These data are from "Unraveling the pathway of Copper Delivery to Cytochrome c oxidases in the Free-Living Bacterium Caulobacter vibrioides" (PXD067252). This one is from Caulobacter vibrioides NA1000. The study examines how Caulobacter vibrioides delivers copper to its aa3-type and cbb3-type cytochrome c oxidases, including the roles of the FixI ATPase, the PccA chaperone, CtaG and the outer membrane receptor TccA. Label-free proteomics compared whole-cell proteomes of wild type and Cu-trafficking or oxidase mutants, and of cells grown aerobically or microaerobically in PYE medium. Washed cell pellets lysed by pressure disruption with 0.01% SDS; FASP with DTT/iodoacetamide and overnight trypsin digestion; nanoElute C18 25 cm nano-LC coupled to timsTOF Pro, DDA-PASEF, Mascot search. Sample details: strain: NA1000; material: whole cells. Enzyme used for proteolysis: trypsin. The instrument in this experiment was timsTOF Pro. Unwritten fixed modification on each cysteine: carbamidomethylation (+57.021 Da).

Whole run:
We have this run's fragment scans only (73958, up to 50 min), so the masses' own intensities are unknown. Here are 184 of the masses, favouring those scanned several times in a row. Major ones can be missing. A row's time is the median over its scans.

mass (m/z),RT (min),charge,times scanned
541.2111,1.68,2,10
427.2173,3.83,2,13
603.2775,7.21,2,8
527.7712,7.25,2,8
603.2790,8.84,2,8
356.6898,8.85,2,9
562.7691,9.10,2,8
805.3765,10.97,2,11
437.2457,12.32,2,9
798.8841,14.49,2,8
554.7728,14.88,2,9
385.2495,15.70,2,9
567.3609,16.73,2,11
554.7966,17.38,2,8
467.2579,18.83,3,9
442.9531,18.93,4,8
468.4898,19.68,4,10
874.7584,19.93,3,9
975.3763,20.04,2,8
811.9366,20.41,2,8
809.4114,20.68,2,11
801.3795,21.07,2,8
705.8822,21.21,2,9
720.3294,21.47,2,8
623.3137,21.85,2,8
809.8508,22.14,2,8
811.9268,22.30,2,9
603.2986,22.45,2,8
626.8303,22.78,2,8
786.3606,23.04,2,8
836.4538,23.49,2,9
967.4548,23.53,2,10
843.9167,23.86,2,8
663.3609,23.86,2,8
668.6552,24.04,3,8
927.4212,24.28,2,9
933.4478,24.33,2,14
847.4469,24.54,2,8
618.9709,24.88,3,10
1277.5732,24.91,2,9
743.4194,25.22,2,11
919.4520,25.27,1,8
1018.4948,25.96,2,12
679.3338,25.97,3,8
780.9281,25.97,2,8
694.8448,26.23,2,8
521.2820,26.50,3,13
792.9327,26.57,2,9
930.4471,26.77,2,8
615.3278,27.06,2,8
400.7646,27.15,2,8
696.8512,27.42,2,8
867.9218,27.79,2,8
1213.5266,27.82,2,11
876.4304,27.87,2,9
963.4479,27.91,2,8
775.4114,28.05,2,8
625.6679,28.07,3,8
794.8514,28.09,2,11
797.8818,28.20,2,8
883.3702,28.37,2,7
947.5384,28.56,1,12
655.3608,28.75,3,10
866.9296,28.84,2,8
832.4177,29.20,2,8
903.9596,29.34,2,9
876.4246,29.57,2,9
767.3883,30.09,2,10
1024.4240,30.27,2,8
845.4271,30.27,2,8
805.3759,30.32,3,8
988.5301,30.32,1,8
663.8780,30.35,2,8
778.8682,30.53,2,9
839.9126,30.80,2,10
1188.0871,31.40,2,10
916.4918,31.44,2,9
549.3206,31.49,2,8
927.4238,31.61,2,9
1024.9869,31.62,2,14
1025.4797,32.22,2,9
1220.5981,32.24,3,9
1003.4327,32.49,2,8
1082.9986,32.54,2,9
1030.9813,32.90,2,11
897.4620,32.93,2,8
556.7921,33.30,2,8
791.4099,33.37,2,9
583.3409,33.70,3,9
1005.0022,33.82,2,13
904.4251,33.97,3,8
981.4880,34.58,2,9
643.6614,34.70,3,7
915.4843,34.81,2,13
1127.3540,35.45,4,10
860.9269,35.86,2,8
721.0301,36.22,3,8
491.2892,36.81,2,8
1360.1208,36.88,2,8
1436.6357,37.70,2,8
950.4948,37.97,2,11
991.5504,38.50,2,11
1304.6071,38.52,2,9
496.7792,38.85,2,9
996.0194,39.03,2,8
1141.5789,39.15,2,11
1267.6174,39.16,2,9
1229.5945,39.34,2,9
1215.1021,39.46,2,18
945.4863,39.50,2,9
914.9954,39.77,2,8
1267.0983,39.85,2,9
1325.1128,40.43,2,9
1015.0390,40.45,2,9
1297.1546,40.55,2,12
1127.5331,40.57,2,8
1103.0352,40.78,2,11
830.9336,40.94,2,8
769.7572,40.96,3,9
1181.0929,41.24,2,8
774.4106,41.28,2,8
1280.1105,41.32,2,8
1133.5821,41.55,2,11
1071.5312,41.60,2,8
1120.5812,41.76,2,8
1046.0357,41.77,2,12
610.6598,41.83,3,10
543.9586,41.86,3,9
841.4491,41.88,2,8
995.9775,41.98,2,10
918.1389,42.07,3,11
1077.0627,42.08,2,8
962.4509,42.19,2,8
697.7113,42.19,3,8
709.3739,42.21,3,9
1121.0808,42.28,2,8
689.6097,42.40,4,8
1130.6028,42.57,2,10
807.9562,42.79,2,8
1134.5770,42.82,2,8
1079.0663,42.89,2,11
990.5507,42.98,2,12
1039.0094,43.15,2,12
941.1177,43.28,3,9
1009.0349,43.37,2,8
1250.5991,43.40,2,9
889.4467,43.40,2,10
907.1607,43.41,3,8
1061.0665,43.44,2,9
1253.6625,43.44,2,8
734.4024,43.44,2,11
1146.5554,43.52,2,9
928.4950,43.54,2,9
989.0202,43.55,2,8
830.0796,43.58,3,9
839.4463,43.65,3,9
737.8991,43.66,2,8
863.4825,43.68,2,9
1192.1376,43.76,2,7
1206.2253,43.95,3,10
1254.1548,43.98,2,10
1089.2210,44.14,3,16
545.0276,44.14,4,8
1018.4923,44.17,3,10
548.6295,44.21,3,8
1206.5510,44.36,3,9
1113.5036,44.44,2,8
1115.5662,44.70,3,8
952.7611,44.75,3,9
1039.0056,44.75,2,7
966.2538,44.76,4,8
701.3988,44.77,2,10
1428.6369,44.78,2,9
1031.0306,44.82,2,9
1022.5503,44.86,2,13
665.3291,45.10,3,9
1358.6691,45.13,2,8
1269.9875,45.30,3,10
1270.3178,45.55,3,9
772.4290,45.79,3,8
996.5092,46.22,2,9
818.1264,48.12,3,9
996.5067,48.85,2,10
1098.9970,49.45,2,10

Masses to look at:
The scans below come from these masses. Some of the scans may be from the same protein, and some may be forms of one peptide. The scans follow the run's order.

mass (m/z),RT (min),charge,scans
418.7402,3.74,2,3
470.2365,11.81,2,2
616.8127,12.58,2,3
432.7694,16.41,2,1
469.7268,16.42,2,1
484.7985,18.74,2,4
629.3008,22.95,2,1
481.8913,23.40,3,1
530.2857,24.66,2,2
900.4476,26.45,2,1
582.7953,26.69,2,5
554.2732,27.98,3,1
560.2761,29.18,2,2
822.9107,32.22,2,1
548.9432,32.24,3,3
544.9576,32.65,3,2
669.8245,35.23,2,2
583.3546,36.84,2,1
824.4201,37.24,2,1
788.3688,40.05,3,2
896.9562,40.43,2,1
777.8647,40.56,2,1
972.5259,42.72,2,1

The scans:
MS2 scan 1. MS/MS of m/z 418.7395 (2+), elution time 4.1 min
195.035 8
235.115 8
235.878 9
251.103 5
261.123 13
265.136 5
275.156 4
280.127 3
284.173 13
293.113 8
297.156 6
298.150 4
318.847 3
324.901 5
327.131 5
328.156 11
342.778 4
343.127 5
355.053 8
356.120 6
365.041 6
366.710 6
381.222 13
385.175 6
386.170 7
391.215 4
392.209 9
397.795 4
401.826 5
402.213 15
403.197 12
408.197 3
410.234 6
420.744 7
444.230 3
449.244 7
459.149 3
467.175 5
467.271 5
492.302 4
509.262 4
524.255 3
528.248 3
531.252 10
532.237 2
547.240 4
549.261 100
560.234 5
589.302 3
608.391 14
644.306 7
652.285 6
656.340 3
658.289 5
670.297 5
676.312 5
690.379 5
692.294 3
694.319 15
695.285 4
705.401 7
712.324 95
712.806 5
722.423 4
Candidate sequences: {"NNVKPHK": "fairly high"}
Interpreted peaks:
608.391  y5
381.222  y3
284.173  y2
328.156  b3
705.401  y6-NH3
410.234  precursor-NH3^2
690.379  b6
722.423  y6
492.302  y4-NH3

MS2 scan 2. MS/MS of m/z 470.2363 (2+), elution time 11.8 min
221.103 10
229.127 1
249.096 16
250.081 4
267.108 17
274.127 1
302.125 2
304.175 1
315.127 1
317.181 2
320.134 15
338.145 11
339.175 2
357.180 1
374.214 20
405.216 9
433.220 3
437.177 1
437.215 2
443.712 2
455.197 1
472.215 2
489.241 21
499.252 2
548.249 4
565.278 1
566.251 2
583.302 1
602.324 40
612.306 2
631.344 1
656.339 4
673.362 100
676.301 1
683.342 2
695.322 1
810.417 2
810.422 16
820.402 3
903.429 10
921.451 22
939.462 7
Candidate sequences: {"EHALDQAR": "high"}
Interpreted peaks:
673.362  y6
602.324  y5
489.241  y4
374.214  y3
267.108  b2
249.096  b2-H2O
810.422  y7
320.134  b3-H2O
338.145  b3
939.462  precursor
548.249  b5-H2O
656.339  y6-NH3
433.220  b4-H2O
472.215  y4-NH3
566.251  b5
437.215  internal-HALD
315.127  internal-DQA
676.301  b6-H2O
229.127  y2-NH3

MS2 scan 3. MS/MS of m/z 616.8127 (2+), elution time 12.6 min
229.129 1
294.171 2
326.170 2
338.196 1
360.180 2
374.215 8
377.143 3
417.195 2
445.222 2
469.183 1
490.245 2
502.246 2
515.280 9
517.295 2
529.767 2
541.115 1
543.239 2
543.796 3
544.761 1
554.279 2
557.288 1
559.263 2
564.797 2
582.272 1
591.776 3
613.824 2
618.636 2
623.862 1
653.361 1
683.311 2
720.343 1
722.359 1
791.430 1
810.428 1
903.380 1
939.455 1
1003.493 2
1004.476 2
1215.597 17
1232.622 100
Candidate sequences: {"HREHALDQAR": "fairly high"}
Interpreted peaks:
374.215  y3
294.171  b2
529.767  b9^2
543.239  b4-NH3
810.428  y7
939.455  y8
229.129  y2-NH3

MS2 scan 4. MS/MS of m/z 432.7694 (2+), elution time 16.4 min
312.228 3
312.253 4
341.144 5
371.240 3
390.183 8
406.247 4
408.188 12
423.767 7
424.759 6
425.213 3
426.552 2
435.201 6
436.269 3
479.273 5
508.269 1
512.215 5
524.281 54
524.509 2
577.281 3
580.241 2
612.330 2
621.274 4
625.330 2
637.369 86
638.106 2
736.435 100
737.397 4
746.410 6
Candidate sequences: {"KVIVYSR": "high"}
Interpreted peaks:
736.435  y6
637.369  y5
524.281  y4
408.188  y3-NH3
423.767  precursor-H2O^2
425.213  y3
312.228  internal-VIV

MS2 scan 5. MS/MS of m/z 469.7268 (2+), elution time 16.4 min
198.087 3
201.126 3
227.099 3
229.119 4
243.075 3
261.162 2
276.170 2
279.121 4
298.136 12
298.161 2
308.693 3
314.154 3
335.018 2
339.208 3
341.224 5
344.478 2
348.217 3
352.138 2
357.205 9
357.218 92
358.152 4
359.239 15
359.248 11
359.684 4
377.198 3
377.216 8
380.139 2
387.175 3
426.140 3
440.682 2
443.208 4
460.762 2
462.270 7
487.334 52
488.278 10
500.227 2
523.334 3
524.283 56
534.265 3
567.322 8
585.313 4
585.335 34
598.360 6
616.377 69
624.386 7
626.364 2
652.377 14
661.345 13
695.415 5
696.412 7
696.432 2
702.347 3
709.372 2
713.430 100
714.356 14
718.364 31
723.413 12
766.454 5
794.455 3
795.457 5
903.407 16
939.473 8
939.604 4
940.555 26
Candidate sequences: {"GYGHFTTR": "high"}
Interpreted peaks:
524.283  y4
718.364  y6
661.345  y5
377.216  y3
359.684  y6^2
276.170  y2

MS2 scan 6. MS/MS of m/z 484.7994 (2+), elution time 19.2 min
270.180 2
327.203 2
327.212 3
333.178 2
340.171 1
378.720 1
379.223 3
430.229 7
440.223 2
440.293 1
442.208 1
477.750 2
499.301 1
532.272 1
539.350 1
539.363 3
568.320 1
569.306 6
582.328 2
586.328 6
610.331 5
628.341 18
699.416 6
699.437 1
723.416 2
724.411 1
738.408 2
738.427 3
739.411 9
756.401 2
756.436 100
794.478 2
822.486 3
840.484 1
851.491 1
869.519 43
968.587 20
Candidate sequences: {"VIGIRPGEK": "high"}
Interpreted peaks:
756.436  y7
869.519  y8
968.587  precursor
739.411  y7-NH3
430.229  y4
586.328  y5
699.416  y6
569.306  y5-NH3
822.486  b8
539.363  b5
327.212  internal-GIR
738.427  y7-H2O
440.223  internal-RPGE
270.180  b3
333.178  y3
378.720  y7^2
568.320  y5-H2O

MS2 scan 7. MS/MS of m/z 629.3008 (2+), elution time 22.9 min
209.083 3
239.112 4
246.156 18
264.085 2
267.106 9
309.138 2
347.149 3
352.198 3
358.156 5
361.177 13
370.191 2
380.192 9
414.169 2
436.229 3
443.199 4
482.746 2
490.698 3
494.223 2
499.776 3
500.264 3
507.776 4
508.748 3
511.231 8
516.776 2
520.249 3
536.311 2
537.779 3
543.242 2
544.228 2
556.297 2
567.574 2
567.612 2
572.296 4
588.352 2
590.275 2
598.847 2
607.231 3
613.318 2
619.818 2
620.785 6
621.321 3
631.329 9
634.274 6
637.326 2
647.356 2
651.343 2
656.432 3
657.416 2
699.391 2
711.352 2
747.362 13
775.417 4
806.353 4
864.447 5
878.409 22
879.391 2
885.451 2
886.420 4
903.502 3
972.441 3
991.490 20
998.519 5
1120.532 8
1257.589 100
Candidate sequences: {"HEIMISADDAR": "high"}
Interpreted peaks:
1257.589  precursor
878.409  y8
991.490  y9
246.156  y2
747.362  y7
361.177  y3
267.106  b2
380.192  b3
511.231  b4
1120.532  y10
634.274  y6
620.785  precursor-NH3^2
239.112  a2
352.198  a3
711.352  b6
879.391  b8-H2O

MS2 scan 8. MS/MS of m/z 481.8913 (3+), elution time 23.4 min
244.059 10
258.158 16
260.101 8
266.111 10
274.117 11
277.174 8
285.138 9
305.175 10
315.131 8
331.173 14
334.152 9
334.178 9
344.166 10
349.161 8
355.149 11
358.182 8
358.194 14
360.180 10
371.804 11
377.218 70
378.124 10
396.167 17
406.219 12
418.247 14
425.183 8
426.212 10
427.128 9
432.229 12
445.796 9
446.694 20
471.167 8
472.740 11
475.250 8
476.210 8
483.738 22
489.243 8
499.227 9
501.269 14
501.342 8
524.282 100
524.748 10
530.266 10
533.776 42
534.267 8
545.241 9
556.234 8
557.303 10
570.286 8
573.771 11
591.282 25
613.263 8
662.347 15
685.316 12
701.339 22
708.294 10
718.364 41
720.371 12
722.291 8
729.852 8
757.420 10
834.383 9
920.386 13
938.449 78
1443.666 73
Against scan 5, the neutral mass is about 505.21 Da heavier. Recurring here: that scan's y3, y4 and y6.
Candidate sequences: {"DFDKGYGHFTTR": "high"}
Interpreted peaks:
524.282  y4
938.449  y8
1443.666  precursor
377.218  y3
533.776  y9^2
718.364  y6
591.282  y10^2
701.339  y6-NH3
258.158  y2-H2O
331.173  y5^2
920.386  b8
355.149  b6-NH3^2
378.124  b3
708.294  b6-H2O
545.241  b5-H2O
476.210  precursor-NH3^3

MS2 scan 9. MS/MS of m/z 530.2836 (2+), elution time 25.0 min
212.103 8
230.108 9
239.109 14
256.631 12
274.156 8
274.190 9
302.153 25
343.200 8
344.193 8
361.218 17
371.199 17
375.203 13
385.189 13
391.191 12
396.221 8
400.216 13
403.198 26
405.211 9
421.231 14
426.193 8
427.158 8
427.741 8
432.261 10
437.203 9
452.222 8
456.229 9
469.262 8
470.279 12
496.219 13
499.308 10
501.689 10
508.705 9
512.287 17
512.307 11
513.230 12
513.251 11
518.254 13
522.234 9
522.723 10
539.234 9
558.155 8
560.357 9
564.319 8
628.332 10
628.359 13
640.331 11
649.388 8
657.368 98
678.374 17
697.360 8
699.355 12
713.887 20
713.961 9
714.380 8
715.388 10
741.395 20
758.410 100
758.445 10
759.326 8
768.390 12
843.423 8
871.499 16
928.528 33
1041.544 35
Candidate sequences: {"MGLTQPAVSR": "high"}
Interpreted peaks:
758.410  y7
657.368  y6
928.528  y9
403.198  b4
302.153  b3
741.395  y7-NH3
361.218  y3
512.287  y5-NH3
371.199  y7-NH3^2
871.499  y8
375.203  a4
385.189  b4-H2O
400.216  internal-GLTQ
699.355  b7
640.331  y6-NH3
513.251  b5-H2O
432.261  y4
427.741  y8-NH3^2
274.156  a3
343.200  internal-LTQ
396.221  internal-QPAV
344.193  y3-NH3

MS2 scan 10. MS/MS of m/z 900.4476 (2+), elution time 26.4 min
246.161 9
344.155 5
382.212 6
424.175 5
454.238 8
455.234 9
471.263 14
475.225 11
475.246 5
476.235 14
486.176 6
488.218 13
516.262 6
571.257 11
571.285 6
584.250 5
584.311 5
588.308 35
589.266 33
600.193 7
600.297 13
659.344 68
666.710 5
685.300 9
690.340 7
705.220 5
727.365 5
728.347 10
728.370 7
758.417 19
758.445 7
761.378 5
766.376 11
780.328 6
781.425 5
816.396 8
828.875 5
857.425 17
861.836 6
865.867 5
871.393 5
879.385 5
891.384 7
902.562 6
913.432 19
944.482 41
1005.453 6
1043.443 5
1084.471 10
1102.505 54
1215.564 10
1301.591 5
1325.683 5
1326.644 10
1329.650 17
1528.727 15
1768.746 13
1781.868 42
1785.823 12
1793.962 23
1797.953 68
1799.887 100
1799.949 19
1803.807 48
Candidate sequences: {"AVTQAEQQGEVALNDAR": "high"}
Interpreted peaks:
1799.887  precursor
659.344  y6
944.482  y9
588.308  y5
913.432  b9
758.417  y7
1329.650  y12
1528.727  y14
471.263  b5
600.297  b6
475.225  y4
728.347  b7
246.161  y2
454.238  b5-NH3
571.285  y5-NH3
382.212  b4-H2O
344.155  y3-NH3
1325.683  b13

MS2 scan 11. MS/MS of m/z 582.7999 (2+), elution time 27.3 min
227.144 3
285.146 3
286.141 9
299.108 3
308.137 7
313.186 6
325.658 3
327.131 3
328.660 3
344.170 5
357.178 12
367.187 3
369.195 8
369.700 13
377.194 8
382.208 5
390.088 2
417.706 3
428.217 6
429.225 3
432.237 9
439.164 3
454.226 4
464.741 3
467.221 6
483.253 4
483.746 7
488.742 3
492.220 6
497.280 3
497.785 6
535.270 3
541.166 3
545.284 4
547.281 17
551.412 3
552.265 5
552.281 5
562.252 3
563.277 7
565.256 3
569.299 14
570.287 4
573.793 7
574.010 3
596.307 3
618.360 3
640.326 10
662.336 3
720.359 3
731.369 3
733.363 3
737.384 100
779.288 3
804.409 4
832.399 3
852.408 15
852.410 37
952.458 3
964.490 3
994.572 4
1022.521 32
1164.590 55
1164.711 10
Candidate sequences: {"AAGLDPAHAWR": "high"}
Interpreted peaks:
737.384  y6
1164.590  precursor
852.410  y7
1022.521  y9
547.281  y10^2
569.299  y4
357.178  internal-AGLD
640.326  y5
432.237  y3
286.141  internal-GLD
377.194  internal-PAHA
369.195  y6^2
573.793  precursor-H2O^2
563.277  internal-PAHAW
428.217  b5
313.186  b4
552.265  y4-NH3
344.170  y2-NH3
804.409  b9
483.253  y8^2
733.363  b8
417.706  y7-H2O^2
596.307  b7
720.359  y6-NH3
367.187  b8^2

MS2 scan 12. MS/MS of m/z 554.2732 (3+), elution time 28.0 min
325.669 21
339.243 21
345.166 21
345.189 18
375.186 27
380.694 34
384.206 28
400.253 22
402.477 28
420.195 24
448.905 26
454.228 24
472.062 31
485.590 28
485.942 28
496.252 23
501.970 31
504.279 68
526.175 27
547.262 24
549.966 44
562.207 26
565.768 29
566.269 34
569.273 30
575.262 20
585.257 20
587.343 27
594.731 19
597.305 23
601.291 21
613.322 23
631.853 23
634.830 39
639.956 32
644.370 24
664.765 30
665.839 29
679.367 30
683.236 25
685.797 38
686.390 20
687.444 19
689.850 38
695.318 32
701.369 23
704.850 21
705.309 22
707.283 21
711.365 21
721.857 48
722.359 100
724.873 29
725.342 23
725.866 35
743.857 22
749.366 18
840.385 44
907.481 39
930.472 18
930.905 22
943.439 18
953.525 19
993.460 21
Candidate sequences: {"AFAQLHGGEM(ox)VIESR": "fairly high"}
Interpreted peaks:
504.279  y4
721.857  y13^2
566.269  y10^2 13C
565.768  y10^2
743.857  b14^2
993.460  y9
686.390  y6-CH4SO

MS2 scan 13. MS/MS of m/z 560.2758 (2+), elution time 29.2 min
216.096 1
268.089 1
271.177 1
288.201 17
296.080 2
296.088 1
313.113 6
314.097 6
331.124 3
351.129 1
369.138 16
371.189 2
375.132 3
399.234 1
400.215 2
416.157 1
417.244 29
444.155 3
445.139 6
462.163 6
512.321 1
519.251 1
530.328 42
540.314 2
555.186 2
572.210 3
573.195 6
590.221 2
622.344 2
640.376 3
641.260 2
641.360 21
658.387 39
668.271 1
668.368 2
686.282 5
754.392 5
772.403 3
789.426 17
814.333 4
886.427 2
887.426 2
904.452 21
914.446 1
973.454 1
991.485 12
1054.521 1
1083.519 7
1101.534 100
Candidate sequences: {"QSDMQIELR": "high"}
Interpreted peaks:
530.328  y4
658.387  y5
417.244  y3
641.360  y5-NH3
904.452  y7
288.201  y2
789.426  y6
991.485  y8
313.113  b3-H2O
462.163  b4
445.139  b4-NH3
573.195  b5-NH3
314.097  b3-NH3
686.282  b6-NH3
814.333  b7-H2O
444.155  b4-H2O
640.376  y5-H2O
772.403  y6-NH3
375.132  internal-DMQ
572.210  b5-H2O
331.124  b3
887.426  y7-NH3
371.189  internal-QIE
400.215  y3-NH3
590.221  b5
399.234  y3-H2O
512.321  y4-H2O
216.096  b2
271.177  y2-NH3

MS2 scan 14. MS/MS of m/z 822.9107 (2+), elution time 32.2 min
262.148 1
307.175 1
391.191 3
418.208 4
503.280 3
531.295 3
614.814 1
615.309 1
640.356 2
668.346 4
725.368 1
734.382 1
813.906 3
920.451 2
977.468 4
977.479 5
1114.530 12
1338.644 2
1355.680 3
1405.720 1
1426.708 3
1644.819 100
Candidate sequences: {"AFAQLHGGEMVIESR": "high"}
Interpreted peaks:
1644.819  precursor
1114.530  y10
418.208  b4
668.346  b6
977.468  y9
531.295  b5
391.191  y3
1355.680  y12
813.906  precursor-H2O^2
1426.708  y13
640.356  a6
920.451  y8
1338.644  y12-NH3
725.368  b7
262.148  y2
734.382  y6

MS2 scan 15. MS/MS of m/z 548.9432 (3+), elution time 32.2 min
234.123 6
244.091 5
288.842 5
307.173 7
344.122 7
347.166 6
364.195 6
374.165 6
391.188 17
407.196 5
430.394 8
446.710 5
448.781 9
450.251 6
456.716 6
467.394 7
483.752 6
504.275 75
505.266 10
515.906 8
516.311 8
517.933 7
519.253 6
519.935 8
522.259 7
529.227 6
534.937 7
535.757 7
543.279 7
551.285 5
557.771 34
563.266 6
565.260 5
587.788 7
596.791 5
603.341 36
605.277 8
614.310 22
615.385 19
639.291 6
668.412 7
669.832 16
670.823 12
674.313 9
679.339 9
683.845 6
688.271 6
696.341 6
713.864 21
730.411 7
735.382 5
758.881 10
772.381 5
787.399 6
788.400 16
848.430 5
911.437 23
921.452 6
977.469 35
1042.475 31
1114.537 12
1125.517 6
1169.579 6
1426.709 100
The same neutral mass as scan 14, in a different charge state and at about the same time. Shared peaks include scan 14's y3, y9, y10 and y13.
Candidate sequences: {"AFAQLHGGEMVIESR": "high"}
Interpreted peaks:
1426.709  y13
504.275  y4
603.341  y5
977.469  y9
557.771  y10^2
1042.475  b10
911.437  b9
614.310  y11^2
713.864  y13^2
391.188  y3
669.832  y12-NH3^2
1114.537  y10
374.165  y3-NH3
787.399  y14^2
244.091  internal-GGE

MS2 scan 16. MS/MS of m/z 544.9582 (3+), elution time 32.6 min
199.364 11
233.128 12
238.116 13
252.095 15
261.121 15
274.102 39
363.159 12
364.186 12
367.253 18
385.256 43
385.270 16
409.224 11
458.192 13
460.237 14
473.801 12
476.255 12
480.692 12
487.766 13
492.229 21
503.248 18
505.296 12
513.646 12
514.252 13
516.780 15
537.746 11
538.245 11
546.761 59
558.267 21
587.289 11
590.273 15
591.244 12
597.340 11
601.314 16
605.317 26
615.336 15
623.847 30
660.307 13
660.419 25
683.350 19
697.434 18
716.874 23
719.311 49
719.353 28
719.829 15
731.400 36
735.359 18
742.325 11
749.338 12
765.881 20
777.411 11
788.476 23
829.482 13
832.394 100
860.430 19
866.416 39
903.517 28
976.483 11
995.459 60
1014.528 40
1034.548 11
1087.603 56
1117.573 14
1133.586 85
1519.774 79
Candidate sequences: {"LSGELTEDQFKPLR": "high"}
Interpreted peaks:
1133.586  y9
1519.774  y13
385.256  y3
1014.528  y8-H2O
274.102  internal-SGE
623.847  y10^2
903.517  y7
660.419  y5
716.874  y12^2
788.476  y6
601.314  b6
615.336  y10-NH3^2
516.780  y8^2

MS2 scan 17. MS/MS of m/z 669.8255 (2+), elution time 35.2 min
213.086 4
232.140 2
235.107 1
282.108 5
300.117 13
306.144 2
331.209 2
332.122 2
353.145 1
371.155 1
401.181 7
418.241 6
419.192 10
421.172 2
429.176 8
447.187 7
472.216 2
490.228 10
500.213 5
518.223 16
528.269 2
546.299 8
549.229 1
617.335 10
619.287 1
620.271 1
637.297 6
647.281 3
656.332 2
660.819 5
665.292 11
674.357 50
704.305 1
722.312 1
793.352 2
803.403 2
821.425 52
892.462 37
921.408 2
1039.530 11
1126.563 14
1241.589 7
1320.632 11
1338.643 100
Candidate sequences: {"ETM(ox)LSGSATAAAGR": "low", "ETM(ox)LSSGATAAAGR": "very low"}
These differ by one swap of neighbours.
Interpreted peaks, assuming the first:
617.335  y7
546.299  y6
660.819  precursor-H2O^2
213.086  b2-H2O
232.140  y2

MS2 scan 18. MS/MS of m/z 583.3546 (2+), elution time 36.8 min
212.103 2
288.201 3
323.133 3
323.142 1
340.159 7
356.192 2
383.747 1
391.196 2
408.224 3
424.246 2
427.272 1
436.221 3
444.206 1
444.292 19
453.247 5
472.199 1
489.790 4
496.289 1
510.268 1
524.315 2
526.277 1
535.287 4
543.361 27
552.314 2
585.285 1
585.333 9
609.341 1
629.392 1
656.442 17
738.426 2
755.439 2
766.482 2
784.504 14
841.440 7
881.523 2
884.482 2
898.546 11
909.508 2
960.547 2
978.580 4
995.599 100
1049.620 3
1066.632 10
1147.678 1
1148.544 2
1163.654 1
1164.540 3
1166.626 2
Candidate sequences: {"VAPNQLVGVLR": "high"}
Interpreted peaks:
995.599  y9
543.361  y5
444.292  y4
656.442  y6
784.504  y7
898.546  y8
1066.632  y10
340.159  internal-PNQ
453.247  internal-PNQL
489.790  y9-NH3^2
978.580  y9-NH3
288.201  y2
1049.620  y10-NH3
552.314  internal-PNQLV
212.103  internal-PN
881.523  y8-NH3
356.192  internal-NQL
427.272  y4-NH3
510.268  b5

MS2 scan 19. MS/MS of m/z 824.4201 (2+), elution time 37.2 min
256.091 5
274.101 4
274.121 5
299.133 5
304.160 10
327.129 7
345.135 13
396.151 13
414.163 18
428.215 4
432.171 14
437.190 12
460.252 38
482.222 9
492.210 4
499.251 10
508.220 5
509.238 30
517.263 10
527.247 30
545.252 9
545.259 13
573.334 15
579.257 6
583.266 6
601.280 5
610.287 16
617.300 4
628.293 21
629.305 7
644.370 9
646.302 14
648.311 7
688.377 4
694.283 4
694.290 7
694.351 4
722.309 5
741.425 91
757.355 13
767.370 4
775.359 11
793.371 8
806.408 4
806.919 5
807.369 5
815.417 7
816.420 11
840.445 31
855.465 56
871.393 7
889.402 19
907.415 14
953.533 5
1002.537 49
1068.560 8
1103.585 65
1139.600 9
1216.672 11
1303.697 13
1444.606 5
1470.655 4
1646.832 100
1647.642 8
Candidate sequences: {"EGSASLTFNPALGVER": "high"}
Interpreted peaks:
741.425  y7
1103.585  y10
855.465  y8
1002.537  y9
460.252  y4
527.247  b6-H2O
628.293  b7-H2O
889.402  b9-H2O
414.163  b5-H2O
573.334  y5
646.302  b7
907.415  b9
432.171  b5
545.259  b6
345.135  b4
1303.697  y12
1216.672  y11
775.359  b8-H2O
304.160  y2
517.263  a6
644.370  y6
793.371  b8
815.417  precursor-H2O^2
327.129  b4-H2O
256.091  b3-H2O
274.101  b3

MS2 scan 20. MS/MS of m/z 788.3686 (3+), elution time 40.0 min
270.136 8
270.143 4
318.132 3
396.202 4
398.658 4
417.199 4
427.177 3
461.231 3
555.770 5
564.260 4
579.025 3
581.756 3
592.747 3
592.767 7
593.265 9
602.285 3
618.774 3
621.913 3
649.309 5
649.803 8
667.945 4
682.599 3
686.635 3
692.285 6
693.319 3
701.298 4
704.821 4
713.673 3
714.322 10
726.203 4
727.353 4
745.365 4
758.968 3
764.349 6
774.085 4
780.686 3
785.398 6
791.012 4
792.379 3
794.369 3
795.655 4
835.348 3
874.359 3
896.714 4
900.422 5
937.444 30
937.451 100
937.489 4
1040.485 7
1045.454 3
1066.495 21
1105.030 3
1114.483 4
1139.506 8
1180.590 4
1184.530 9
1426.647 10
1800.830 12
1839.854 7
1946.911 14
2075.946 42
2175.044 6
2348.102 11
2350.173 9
Candidate sequences: {"STVEFDDRYAIEPNFAEFGR": "fairly high"}
Interpreted peaks:
937.451  y8
2075.946  y17
1066.495  y9
1946.911  y16
1426.647  b12
593.265  b10^2 13C
1184.530  b10
592.767  b10^2
785.398  y13^2
2175.044  y18
649.309  b11^2
900.422  y15^2
270.143  b3-H2O
704.821  b12-H2O^2
417.199  b4
564.260  b5

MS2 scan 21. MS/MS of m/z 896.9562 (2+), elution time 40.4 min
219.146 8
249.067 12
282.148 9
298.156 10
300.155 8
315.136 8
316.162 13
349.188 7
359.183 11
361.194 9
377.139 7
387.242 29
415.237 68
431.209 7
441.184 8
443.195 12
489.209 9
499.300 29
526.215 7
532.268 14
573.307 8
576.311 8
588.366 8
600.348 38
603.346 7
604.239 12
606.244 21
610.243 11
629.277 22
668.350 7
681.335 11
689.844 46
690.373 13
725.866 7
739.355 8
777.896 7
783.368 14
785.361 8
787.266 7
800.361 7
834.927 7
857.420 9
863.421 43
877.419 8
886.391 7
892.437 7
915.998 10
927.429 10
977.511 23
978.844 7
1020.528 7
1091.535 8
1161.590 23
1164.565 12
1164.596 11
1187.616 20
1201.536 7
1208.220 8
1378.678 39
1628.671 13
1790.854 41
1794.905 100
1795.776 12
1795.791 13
Candidate sequences: {"APFVPSSFCSLTPQVR": "fairly high"}
Interpreted peaks:
415.237  b4
689.844  y12^2
1378.678  y12
600.348  y5
387.242  a4
499.300  y4
316.162  b3
681.335  y12-NH3^2
298.156  b3-H2O

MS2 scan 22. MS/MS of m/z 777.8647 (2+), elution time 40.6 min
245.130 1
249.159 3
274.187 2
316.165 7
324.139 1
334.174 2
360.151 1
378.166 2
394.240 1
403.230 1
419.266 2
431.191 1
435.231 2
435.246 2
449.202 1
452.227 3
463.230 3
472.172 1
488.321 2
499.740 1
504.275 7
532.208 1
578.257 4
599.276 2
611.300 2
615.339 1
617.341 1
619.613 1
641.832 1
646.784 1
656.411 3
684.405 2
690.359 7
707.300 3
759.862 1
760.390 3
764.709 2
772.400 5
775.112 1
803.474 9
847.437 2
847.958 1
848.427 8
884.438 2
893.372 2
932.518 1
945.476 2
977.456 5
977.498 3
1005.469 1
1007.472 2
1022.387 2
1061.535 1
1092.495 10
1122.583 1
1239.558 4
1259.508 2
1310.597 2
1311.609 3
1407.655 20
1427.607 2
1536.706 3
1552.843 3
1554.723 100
Candidate sequences: {"FPAFDESAWTEVR": "high"}
Interpreted peaks:
1554.723  precursor
1407.655  y12
1092.495  y9
848.427  y7
504.275  y4
316.165  b3
690.359  y5
977.456  y8
578.257  b5
1239.558  y10
463.230  b4
707.300  b6
1311.609  y11 13C
1310.597  y11
274.187  y2
431.191  internal-PAFD
403.230  y3
245.130  b2

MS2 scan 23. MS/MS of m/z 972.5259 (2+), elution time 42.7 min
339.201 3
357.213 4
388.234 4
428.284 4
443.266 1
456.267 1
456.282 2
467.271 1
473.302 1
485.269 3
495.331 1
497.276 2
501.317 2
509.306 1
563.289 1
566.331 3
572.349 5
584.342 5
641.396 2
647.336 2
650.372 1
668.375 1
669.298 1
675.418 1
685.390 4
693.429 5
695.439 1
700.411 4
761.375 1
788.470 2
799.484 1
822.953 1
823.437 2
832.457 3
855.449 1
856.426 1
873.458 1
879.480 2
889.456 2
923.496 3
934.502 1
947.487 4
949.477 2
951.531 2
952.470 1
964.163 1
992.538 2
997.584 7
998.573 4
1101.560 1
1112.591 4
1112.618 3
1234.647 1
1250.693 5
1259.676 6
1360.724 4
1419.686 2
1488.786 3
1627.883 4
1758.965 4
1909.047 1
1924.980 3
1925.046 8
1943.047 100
Candidate sequences: {"VSLGVQTFDPTVQALVNR": "high"}
Interpreted peaks:
997.584  y9
1259.676  y11
584.342  b6
572.349  y5
685.390  b7
357.213  b4
388.234  y3
1360.724  y12
947.487  b9
700.411  y6
566.331  b6-H2O
1488.786  y13
1112.618  y10
832.457  b8
339.201  b4-H2O
456.282  b5
879.480  y16^2
497.276  internal-PTVQA
501.317  y4
822.953  y15^2
799.484  y7

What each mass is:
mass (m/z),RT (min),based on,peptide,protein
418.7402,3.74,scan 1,NNVKPHK,cysI
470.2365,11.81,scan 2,EHALDQAR,divJ
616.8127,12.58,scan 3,HREHALDQAR,divJ
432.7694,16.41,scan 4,KVIVYSR,"UDP-N-acetylglucosamine 4,6-dehydratase (A0A0H3C4S3)"
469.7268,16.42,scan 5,GYGHFTTR,cysI
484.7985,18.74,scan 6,VIGIRPGEK,"UDP-N-acetylglucosamine 4,6-dehydratase (A0A0H3C4S3)"
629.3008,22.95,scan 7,HEIMISADDAR,"UDP-N-acetylglucosamine 4,6-dehydratase (A0A0H3C4S3)"
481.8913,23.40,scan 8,DFDKGYGHFTTR,cysI
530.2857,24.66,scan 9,MGLTQPAVSR,LysR-family transcriptional regulator (A0A0H3C8P9)
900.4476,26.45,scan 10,AVTQAEQQGEVALNDAR,-
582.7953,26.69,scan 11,AAGLDPAHAWR,divJ
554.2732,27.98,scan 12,AFAQLHGGEM(ox)VIESR,divJ
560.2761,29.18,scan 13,QSDMQIELR,"UDP-N-acetylglucosamine 4,6-dehydratase (A0A0H3C4S3)"
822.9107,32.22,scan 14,AFAQLHGGEMVIESR,divJ
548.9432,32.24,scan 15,AFAQLHGGEMVIESR,divJ
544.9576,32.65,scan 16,LSGELTEDQFKPLR,cysI
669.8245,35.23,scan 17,ETM(ox)LSGSATAAAGR (uncertain),"LysR-family transcriptional regulator (A0A0H3C8P9), if the peptide is right"
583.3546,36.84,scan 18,VAPNQLVGVLR,divJ
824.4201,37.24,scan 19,EGSASLTFNPALGVER,divJ
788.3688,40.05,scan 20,STVEFDDRYAIEPNFAEFGR,"UDP-N-acetylglucosamine 4,6-dehydratase (A0A0H3C4S3)"
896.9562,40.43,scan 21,APFVPSSFCSLTPQVR,TonB-dependent receptor (A0A0H3CBQ7)
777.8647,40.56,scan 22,FPAFDESAWTEVR,Dihydrofolate reductase (A0A0H3C9U0)
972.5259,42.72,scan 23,VSLGVQTFDPTVQALVNR,hemN

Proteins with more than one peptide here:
- Scans 1, 5, 8 and 16: 4 peptides of Sulfite reductase, beta subunit (cysI, A0A0H3C5T3). These scans cover residues 27-40, 77-88 and 324-330 of its 552 residues.
- Scans 2, 3, 11, 12, 14, 15, 18 and 19: 6 peptides of Histidine protein kinase DivJ (divJ, Q03228). These scans cover residues 29-39, 269-284, 293-303, 310-319 and 524-538 of its 597 residues.
- Scans 4, 6, 7, 13 and 20: 5 peptides of UDP-N-acetylglucosamine 4,6-dehydratase (CCNA_00233, A0A0H3C4S3). These scans cover residues 41-47, 52-60, 264-272 and 274-304 of its 345 residues.